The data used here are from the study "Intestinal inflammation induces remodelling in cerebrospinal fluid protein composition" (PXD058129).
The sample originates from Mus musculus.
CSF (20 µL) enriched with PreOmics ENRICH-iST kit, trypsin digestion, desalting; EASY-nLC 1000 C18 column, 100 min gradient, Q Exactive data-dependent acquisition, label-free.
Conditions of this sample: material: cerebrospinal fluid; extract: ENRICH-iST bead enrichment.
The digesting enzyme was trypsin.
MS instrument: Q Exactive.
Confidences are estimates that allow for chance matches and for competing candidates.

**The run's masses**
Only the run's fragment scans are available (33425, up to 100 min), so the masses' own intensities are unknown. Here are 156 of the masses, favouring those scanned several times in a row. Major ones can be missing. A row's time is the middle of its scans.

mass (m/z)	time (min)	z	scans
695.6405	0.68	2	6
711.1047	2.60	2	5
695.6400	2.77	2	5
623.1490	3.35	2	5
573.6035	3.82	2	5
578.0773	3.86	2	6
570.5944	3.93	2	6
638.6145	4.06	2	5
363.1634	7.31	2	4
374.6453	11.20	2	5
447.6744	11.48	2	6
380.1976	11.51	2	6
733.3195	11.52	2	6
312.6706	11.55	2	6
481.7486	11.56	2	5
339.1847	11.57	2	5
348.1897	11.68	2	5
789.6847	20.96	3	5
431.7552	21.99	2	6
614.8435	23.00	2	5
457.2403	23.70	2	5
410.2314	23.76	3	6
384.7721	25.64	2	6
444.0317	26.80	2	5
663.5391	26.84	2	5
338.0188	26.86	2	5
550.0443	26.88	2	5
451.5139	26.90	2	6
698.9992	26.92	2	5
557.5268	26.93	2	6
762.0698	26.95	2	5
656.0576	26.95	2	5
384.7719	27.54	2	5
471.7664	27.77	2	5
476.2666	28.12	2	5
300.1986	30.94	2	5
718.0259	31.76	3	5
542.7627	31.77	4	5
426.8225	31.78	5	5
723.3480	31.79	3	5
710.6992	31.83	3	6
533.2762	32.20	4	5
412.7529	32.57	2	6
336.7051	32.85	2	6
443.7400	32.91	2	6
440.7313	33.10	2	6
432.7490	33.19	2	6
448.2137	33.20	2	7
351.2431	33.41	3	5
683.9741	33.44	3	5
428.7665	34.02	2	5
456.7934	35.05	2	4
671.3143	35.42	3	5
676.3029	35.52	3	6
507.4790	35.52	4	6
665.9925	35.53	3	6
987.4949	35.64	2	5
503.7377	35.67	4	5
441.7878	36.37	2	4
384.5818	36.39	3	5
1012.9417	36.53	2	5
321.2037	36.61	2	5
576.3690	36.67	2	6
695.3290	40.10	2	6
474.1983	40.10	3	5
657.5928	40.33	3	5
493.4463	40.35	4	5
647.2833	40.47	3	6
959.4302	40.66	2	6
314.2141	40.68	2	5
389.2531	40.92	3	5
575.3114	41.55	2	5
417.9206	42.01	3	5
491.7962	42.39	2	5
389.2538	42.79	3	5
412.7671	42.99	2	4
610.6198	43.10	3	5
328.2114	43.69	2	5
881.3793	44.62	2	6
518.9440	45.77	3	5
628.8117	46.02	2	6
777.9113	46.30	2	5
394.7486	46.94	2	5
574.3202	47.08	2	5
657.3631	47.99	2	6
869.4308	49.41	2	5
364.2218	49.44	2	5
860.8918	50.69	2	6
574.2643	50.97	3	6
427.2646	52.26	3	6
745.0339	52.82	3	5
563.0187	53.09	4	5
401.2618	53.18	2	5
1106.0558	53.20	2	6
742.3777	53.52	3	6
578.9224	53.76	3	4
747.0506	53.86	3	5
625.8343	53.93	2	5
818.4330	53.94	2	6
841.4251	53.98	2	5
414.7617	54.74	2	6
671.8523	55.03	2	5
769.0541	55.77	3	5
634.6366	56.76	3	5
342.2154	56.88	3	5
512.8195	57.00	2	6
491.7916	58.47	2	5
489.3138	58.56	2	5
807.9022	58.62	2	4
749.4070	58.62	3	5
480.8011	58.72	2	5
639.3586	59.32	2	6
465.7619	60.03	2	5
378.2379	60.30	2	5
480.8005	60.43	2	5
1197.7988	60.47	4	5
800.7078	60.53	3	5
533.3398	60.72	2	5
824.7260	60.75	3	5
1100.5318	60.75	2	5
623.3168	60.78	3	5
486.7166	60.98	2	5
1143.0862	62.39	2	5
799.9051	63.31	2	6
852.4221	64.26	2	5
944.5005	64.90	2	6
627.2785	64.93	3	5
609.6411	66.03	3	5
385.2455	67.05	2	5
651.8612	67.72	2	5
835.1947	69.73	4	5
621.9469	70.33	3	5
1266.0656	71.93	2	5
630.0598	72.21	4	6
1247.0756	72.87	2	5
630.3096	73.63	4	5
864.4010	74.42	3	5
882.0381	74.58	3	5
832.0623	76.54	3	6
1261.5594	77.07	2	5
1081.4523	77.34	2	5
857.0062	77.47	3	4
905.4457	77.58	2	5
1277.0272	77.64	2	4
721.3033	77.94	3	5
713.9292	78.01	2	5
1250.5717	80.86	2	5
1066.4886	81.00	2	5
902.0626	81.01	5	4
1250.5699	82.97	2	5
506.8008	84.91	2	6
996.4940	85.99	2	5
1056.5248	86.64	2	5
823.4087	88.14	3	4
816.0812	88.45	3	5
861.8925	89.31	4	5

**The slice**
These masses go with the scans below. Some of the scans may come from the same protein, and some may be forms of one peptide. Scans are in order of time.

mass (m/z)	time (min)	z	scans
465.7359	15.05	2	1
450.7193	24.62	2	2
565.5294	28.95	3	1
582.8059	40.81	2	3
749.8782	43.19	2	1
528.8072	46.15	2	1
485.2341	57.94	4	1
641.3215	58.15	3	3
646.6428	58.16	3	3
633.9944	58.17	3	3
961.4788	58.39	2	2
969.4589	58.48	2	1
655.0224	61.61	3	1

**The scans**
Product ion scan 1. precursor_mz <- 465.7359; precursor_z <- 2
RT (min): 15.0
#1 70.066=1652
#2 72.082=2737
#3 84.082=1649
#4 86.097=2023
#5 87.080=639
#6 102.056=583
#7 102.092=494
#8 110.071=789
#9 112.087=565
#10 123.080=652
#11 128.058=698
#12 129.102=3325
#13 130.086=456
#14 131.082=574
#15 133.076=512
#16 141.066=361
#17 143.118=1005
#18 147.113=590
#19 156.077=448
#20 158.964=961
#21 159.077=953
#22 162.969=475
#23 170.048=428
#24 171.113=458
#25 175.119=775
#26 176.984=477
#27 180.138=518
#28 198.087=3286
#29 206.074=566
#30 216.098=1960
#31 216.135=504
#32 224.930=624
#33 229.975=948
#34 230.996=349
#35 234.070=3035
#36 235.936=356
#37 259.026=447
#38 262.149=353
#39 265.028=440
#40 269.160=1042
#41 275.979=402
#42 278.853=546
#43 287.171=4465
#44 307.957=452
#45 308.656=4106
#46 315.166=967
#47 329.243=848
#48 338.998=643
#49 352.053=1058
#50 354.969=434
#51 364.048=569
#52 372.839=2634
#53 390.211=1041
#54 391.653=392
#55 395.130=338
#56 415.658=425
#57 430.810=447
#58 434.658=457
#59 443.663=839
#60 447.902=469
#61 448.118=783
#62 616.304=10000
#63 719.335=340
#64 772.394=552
Ion assignments:
mz,ion
616.304,y6
287.171,a4
308.656,y6++
198.087,b3-H2O
72.082,immonium V
216.098,b3
70.066,immonium P
390.211,y4
315.166,b4
159.077,b2
175.119,y1
102.056,immonium E
131.082,a2
112.087,immonium R-NH3
772.394,y8
141.066,b2-H2O
262.149,y2
Suggested sequence: ASGVPEAGSR
How sure: 99%
Runners-up: none found

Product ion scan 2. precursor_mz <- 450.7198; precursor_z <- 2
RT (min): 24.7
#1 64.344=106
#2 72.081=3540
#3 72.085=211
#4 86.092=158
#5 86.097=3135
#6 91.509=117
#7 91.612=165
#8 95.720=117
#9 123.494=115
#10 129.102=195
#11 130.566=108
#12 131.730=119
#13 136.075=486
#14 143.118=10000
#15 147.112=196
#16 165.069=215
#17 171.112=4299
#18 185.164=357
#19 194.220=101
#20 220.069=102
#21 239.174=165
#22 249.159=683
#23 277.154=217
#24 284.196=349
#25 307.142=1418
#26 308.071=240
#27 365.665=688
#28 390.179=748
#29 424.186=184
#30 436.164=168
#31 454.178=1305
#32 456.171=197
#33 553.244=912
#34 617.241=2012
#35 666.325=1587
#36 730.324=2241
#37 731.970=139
Ion assignments:
mz,ion
143.118,a2
171.112,b2
72.081,immonium V
86.097,immonium L/I
730.324,y5
617.241,y4
666.325,y5-CH4SO
307.142,y2
454.178,y3
553.244,y4-CH4SO
390.179,y3-CH4SO
365.665,y5++
249.159,int LY-CO
136.075,immonium Y
284.196,b3
308.071,int M[+15.9949]C[+57.0215]
277.154,int LY
147.112,y1
129.102,y1-H2O
424.186,int LYM[+15.9949]
436.164,y3-H2O
Suggested sequence: AVLYM[+15.9949]C[+57.0215]K
How sure: 99%
Runners-up: none found

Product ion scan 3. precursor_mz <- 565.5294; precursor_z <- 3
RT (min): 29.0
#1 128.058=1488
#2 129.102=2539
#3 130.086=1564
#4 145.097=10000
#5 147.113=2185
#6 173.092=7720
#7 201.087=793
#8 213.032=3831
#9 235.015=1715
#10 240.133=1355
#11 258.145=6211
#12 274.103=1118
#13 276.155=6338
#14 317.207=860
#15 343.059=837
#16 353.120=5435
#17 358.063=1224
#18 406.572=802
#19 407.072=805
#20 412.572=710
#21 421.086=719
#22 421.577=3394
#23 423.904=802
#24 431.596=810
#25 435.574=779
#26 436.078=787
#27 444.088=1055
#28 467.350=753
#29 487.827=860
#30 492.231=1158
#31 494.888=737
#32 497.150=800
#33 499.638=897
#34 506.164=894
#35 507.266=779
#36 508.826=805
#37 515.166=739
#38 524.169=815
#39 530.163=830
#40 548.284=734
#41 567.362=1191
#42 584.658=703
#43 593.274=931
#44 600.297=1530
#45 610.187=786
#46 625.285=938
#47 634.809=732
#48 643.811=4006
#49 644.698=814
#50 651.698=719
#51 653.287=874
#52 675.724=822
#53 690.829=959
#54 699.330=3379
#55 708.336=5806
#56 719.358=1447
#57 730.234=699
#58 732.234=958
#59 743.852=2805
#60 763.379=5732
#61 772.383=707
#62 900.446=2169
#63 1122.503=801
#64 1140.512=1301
Ion assignments: -
Suggested sequence: unidentified

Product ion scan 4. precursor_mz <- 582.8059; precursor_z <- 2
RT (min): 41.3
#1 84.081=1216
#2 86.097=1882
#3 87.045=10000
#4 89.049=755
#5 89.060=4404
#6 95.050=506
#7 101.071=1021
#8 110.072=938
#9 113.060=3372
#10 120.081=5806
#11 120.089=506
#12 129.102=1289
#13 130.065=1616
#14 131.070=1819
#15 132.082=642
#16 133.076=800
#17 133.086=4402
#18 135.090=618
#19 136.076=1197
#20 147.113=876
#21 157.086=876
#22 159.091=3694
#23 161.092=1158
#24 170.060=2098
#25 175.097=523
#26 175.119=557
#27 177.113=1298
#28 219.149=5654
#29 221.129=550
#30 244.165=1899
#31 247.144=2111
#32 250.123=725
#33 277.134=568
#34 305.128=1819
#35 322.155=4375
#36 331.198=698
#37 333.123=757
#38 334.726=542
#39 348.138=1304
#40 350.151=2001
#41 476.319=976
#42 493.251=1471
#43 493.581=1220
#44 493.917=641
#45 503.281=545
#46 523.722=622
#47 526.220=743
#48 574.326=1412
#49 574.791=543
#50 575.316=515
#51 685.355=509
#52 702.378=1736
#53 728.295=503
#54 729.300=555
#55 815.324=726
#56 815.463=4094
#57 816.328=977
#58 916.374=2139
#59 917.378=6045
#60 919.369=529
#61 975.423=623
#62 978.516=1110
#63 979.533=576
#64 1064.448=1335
Ion assignments:
mz,ion
322.155,a2
815.463,y8
159.091,immonium W
350.151,b2
244.165,y2
86.097,immonium L/I
702.378,y7
574.326,y6
129.102,y1-H2O
84.081,immonium K-NH3
136.076,immonium Y
978.516,y9
101.071,immonium Q
147.113,y1
331.198,y3
503.281,y5
685.355,y7-NH3
Suggested sequence: WYIQAATSPK
How sure: 99%
Runners-up: none found

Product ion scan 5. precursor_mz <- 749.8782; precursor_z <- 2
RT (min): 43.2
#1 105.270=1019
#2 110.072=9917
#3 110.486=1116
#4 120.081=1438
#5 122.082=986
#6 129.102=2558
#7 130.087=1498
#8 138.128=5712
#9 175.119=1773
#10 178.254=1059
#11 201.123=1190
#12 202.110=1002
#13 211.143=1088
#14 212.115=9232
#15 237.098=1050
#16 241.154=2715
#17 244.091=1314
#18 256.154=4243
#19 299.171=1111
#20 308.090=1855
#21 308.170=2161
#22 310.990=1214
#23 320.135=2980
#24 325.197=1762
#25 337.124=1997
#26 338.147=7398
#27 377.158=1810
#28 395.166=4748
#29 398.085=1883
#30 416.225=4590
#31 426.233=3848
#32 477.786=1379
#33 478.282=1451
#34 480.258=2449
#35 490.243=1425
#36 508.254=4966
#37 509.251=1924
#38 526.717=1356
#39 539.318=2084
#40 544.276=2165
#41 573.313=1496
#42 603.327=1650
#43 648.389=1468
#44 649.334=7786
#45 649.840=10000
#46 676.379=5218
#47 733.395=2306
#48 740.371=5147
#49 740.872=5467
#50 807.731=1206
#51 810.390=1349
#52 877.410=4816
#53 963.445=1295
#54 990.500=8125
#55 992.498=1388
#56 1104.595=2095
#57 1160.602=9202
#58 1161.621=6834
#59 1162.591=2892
Ion assignments:
mz,ion
649.840,y12++ isotope
110.072,immonium H
1160.602,y11
990.500,y9
649.334,y12++
338.147,b3
740.872,p-H2O++ isotope
740.371,p-H2O++
508.254,b5
877.410,y8
395.166,b4
416.225,y4
320.135,b3-H2O
480.258,a5
544.276,y5
308.170,int HGI
377.158,b4-H2O
175.119,y1
603.327,b6-H2O
120.081,immonium F
490.243,b5-H2O
Suggested sequence: EAHGILEGFQPSGR at M+1
How sure: 99%
Runners-up: none found

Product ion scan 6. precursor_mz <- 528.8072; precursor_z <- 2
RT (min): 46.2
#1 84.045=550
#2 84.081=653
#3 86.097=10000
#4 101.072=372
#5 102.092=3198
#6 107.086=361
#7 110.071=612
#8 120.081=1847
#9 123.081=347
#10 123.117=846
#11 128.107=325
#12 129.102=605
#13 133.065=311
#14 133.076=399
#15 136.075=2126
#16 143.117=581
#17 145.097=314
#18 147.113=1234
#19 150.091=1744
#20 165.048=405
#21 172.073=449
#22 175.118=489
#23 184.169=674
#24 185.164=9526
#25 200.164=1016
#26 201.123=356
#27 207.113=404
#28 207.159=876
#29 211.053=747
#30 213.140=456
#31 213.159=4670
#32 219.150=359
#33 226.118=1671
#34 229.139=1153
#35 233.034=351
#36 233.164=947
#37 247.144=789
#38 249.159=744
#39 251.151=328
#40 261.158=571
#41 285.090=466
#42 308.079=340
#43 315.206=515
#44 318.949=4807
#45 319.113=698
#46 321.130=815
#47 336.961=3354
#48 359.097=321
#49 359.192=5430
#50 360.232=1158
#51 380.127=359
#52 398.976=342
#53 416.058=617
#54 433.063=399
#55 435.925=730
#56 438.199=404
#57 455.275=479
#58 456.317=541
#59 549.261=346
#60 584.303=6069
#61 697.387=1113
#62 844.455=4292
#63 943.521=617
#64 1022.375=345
Ion assignments:
mz,ion
86.097,immonium L/I
185.164,a2
584.303,y5
359.192,y3
213.159,b2
844.455,y7
120.081,immonium F
226.118,int PQ
147.113,y1
360.232,b3
697.387,y6
233.164,int FL-CO
247.144,int VF
84.081,immonium K-NH3
943.521,y8
129.102,y1-H2O
261.158,int FL
84.045,immonium Q-NH3
438.199,int PQPD
101.072,immonium Q
219.150,int VF-CO
Suggested sequence: IVFLPQPDK
How sure: 99%
Runners-up: none found

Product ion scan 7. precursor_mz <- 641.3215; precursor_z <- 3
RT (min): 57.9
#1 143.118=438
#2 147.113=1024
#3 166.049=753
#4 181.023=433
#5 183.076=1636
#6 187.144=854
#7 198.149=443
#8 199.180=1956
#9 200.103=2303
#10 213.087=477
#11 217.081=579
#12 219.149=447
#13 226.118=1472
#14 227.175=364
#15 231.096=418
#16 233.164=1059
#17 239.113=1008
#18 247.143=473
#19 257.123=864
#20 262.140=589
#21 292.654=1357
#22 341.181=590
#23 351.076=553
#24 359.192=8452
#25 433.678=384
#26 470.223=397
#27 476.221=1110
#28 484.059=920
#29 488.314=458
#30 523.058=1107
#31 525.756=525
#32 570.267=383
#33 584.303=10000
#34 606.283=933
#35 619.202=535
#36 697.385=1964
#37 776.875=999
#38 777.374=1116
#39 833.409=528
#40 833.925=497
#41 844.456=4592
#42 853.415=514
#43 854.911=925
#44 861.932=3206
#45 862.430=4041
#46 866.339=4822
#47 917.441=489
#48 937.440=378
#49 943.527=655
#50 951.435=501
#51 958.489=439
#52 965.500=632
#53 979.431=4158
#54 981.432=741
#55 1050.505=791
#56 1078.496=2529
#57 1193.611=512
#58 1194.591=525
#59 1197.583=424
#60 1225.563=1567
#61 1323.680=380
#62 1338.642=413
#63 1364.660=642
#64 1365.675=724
Relative to scan 6, this peptide measures about 865.34 Da heavier. Shared peaks include scan 6's y1, y3, y5, y6, y7 and y8. Shifted by that mass: scan 6's b2 to 1078.496 (b10 here), b3 to 1225.563 (b11 here).
Ion assignments:
mz,ion
584.303,y5
359.192,y3
866.339,b8
844.456,y7
979.431,b9
862.430,y15++ isotope
861.932,y15++
1078.496,b10
200.103,b2
697.385,y6
183.076,b2-NH3
1225.563,b11
226.118,int PQ
292.654,y5++
777.374,y13++ isotope
147.113,y1
239.113,b3-H2O
776.875,y13++
257.123,b3
1050.505,a10
943.527,y8
341.181,y3-H2O
262.140,y2
833.409,y14++
853.415,y15-NH3++
1193.611,y10
951.435,a9
917.441,y16-NH3++
213.087,int PD
247.143,int VF
219.149,int VF-CO
231.096,int TE
1338.642,b12
470.223,y4-NH3
Suggested sequence: AQGLTEEDIVFLPQPDK, carrying a sodium ion in place of a proton (+21.982 Da) at an undetermined site
How sure: 90%
Runners-up: none found

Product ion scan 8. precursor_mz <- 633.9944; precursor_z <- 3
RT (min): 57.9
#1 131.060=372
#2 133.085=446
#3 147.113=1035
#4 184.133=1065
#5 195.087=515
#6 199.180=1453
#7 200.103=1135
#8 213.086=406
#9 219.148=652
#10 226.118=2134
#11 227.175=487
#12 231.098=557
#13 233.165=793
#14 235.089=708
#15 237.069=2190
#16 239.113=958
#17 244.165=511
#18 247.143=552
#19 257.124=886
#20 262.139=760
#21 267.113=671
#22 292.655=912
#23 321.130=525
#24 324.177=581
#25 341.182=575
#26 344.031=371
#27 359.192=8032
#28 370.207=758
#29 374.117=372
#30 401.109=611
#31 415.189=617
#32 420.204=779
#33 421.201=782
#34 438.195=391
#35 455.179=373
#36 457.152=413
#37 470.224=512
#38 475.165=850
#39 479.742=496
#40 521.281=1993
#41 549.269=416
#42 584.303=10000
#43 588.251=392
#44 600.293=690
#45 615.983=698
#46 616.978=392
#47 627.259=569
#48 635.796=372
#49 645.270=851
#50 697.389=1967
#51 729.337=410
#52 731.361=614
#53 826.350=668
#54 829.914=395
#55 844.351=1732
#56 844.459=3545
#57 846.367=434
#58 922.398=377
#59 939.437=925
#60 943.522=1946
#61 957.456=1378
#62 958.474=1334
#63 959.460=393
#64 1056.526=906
Against scan 7, the neutral mass is about 21.98 Da lighter. Shared peaks include that scan's y1, y2, y3, y5, y5++, y6, y7 and y8. Shifted by that mass: scan 7's b9 to 957.456, b10 to 1056.526.
Ion assignments:
mz,ion
584.303,y5
359.192,y3
844.459,y7
226.118,int PQ
697.389,y6
943.522,y8
957.456,b9
200.103,b2
147.113,y1
239.113,b3-H2O
939.437,b9-H2O
292.655,y5++
1056.526,b10
257.124,b3
475.165,int TEED
262.139,y2
370.207,b4
600.293,b6
826.350,b8-H2O
219.148,int VF-CO
341.182,y3-H2O
231.098,int TE
247.143,int VF
470.224,y4-NH3
729.337,b7
213.086,int PD
438.195,int PQPD
374.117,int EED
Suggested sequence: AQGLTEEDIVFLPQPDK
How sure: 99%
Runners-up: none found

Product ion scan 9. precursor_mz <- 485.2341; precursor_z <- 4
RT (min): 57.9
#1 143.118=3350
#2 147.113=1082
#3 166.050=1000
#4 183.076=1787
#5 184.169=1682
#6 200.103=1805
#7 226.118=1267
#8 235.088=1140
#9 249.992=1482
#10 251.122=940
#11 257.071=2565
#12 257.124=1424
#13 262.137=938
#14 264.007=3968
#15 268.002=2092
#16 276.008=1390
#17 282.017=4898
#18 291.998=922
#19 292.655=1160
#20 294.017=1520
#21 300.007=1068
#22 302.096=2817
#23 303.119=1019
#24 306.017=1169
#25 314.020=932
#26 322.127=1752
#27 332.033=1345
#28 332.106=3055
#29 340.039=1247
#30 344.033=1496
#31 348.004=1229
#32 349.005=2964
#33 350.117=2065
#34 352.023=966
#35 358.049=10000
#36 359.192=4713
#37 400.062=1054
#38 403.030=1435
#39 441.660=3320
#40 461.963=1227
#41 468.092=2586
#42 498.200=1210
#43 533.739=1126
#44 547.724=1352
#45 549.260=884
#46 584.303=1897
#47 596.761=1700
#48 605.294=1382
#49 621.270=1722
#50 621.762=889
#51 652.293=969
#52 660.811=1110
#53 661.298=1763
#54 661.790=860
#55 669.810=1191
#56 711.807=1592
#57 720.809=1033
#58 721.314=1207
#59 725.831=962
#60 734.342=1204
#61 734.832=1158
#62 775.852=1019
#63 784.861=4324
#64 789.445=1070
Compared with scan 8, this peptide measures about 37.95 Da heavier. The peaks in common include scan 8's b2, b3, y1, y2, y3, y5 and y5++.
Ion assignments:
mz,ion
359.192,y3
784.861,y13++
584.303,y5
200.103,b2
183.076,b2-NH3
661.298,y11-NH3++
257.124,b3
605.294,y10++
734.342,y12++
669.810,y11++
292.655,y5++
660.811,y11-H2O++
147.113,y1
775.852,y13-H2O++
262.137,y2
Suggested sequence: AQGLTEEDIVFLPQPDK plus a calcium ion in place of two protons (+37.947 Da), site not determined
How sure: 90%
Runners-up: none found

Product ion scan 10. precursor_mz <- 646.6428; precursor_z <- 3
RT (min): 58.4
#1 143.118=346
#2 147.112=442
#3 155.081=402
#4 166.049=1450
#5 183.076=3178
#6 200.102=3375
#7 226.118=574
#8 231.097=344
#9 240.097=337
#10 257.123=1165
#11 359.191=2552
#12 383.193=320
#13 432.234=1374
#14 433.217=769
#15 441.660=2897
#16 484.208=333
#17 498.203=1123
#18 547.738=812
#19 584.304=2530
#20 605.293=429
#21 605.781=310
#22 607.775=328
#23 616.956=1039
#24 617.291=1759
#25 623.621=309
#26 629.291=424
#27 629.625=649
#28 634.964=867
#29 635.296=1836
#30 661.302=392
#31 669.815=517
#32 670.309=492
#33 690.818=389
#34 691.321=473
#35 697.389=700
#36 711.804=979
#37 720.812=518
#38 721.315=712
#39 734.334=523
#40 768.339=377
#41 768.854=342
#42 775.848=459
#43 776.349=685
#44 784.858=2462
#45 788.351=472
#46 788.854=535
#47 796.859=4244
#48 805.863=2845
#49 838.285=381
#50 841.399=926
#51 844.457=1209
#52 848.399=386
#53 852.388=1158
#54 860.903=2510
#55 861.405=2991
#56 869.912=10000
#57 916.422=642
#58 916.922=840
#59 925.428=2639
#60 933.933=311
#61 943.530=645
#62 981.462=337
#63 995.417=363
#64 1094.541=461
The same neutral mass as scan 9, at another charge and at about the same time. The peaks in common include that scan's b3, y1, y3, y5, y10++, y11++, y12++ and y13++.
Ion assignments:
mz,ion
869.912,y15++
200.102,b2
183.076,b2-NH3
861.405,y15-NH3++
925.428,y16-NH3++
359.191,y3
584.304,y5
860.903,y15-H2O++
784.858,y13++
844.457,y7
257.123,b3
841.399,y14++
697.389,y6
776.349,y13-NH3++
943.530,y8
226.118,int PQ
734.334,y12++
669.815,y11++
775.848,y13-H2O++
147.112,y1
605.293,y10++
661.302,y11-NH3++
231.097,int TE
240.097,b3-NH3
933.933,y16++
Suggested sequence: AQGLTEEDIVFLPQPDK and a calcium ion in place of two protons (+37.947 Da), position not fixed by the fragments
How sure: 90%
Runners-up: none found

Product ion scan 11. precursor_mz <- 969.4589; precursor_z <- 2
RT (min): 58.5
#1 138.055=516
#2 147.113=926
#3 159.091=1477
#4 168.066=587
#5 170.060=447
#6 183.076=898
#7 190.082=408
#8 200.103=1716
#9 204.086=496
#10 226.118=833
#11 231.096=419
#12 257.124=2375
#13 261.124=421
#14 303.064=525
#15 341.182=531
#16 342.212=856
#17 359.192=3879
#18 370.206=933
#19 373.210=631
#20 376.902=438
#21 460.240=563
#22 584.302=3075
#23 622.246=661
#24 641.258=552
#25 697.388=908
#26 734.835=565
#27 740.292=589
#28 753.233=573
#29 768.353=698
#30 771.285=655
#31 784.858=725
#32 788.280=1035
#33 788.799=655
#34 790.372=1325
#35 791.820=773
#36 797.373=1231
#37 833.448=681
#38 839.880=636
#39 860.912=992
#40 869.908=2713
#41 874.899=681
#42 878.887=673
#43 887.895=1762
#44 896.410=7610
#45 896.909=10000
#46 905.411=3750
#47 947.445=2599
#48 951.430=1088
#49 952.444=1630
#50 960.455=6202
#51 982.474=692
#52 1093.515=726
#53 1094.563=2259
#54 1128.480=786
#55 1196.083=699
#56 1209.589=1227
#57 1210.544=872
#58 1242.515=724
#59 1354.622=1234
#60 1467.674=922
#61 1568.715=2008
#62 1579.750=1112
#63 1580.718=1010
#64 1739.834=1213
The same neutral mass as scan 10, at another charge and at about the same time. Recurring here: that scan's b2, b3, y1, y3, y5, y6, y13++ and y15++.
Ion assignments:
mz,ion
960.455,p-H2O++
359.192,y3
584.302,y5
869.908,y15++
257.124,b3
1568.715,y13
200.103,b2
1354.622,b12
1209.589,y10
1579.750,b14
860.912,y15-H2O++
370.206,b4
147.113,y1
1467.674,y12
697.388,y6
183.076,b2-NH3
342.212,a4
784.858,y13++
341.182,y3-H2O
Suggested sequence: AQGLTEEDIVFLPQPDK + a calcium ion in place of two protons (+37.947 Da) (site open)
How sure: 90%
Runners-up: none found

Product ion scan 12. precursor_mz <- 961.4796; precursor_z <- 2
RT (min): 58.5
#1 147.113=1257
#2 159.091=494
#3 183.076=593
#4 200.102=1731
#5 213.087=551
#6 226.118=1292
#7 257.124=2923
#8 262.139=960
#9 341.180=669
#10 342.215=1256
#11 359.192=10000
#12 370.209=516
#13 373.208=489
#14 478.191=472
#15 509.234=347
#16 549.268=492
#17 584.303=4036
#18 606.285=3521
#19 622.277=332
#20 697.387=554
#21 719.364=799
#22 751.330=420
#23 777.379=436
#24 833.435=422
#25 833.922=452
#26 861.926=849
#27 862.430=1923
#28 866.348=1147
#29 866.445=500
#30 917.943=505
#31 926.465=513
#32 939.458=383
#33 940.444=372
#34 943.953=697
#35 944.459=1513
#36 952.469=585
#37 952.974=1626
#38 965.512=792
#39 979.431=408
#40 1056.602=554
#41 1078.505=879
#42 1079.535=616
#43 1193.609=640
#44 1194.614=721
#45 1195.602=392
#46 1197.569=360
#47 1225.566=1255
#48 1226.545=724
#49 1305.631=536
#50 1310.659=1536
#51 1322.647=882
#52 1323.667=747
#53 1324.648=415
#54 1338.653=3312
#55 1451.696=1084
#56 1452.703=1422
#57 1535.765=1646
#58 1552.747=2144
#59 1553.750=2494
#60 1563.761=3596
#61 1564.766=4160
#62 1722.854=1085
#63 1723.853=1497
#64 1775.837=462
The same neutral mass as scan 7, at another charge. Shared peaks include that scan's b12, y1, y2, y3, y5, y6, y10 and y15++.
Ion assignments:
mz,ion
359.192,y3
1564.766,b14 isotope
584.303,y5
1563.761,b14
1338.653,b12
257.124,b3
1553.750,y13 isotope
1552.747,y13
200.102,b2
1535.765,a14
1310.659,a12
1723.853,y15 isotope
1452.703,y12 isotope
226.118,int PQ
147.113,y1
342.215,a4
1225.566,b11
866.348,b8
1722.854,y15
1451.696,y12
262.139,y2
1322.647,y11
1078.505,b10
861.926,y15++
1194.614,y10 isotope
341.180,y3-H2O
1193.609,y10
183.076,b2-NH3
952.469,p-H2O++
697.387,y6
1056.602,y9
213.087,int PD
1305.631,y11-NH3
370.209,b4
1775.837,b16
979.431,b9
1197.569,a11
Suggested sequence: AQGLTEEDIVFLPQPDK and a sodium ion in place of a proton (+21.982 Da), position not fixed by the fragments
How sure: 90%
Runners-up: none found

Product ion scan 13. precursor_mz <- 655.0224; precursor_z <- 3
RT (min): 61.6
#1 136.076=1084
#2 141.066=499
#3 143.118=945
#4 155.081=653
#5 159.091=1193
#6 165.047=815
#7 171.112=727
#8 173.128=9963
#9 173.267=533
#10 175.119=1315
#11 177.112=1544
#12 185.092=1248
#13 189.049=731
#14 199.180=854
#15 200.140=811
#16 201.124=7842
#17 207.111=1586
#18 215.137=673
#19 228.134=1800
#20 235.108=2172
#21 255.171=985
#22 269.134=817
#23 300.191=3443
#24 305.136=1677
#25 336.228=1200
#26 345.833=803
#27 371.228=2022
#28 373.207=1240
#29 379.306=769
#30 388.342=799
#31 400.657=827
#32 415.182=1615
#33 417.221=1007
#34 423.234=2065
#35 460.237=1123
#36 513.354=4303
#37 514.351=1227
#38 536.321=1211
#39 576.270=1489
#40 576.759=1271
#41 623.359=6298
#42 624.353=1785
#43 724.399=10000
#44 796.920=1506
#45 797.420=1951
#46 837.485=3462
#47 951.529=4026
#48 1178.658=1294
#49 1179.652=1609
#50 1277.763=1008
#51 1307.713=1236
Ion assignments:
mz,ion
724.399,y6
173.128,a2
201.124,b2
623.359,y5
951.529,y8
837.485,y7
300.191,b3
371.228,b4
797.420,y15++ isotope
228.134,int LN
415.182,int PSTE
1179.652,y11 isotope
796.920,y15++
175.119,y1
1178.658,y11
185.092,int PS
1307.713,y12
536.321,y4
143.118,int VA-CO
200.140,int LN-CO
171.112,int VA
Suggested sequence: TVVAPSTEGGLNLTSTFLR
How sure: 99%
Runners-up: none found

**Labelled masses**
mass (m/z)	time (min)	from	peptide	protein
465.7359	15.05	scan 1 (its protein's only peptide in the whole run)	ASGVPEAGSR	Shisa6 (rests on one peptide)
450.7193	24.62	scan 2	AVLYM[+15.9949]C[+57.0215]K	Ptgds
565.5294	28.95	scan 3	unassigned	-
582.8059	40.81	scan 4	WYIQAATSPK	Cacna2d3 (or a close relative)
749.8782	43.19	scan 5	EAHGILEGFQPSGR at M+1	a variant or close relative of Gpld1
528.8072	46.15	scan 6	IVFLPQPDK	Ptgds
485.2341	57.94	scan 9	AQGLTEEDIVFLPQPDK plus a calcium ion in place of two protons (+37.947 Da), site not determined	Ptgds
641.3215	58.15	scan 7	AQGLTEEDIVFLPQPDK + a sodium ion in place of a proton (+21.982 Da) (site open)	Ptgds
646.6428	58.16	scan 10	AQGLTEEDIVFLPQPDK with a calcium ion in place of two protons (+37.947 Da); the site is not settled	Ptgds
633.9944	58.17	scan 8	AQGLTEEDIVFLPQPDK	Ptgds
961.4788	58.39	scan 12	AQGLTEEDIVFLPQPDK and a sodium ion in place of a proton (+21.982 Da), position not fixed by the fragments	Ptgds
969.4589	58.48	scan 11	AQGLTEEDIVFLPQPDK with a calcium ion in place of two protons (+37.947 Da); the site is not settled	Ptgds
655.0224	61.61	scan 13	TVVAPSTEGGLNLTSTFLR	Ptgds

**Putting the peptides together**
- Scans 2, 6, 7, 8, 9, 10, 11, 12 and 13: 4 peptides of Prostaglandin-H2 D-isomerase (Ptgds, O09114). These scans cover residues 60-85 and 169-185 of its 189 residues.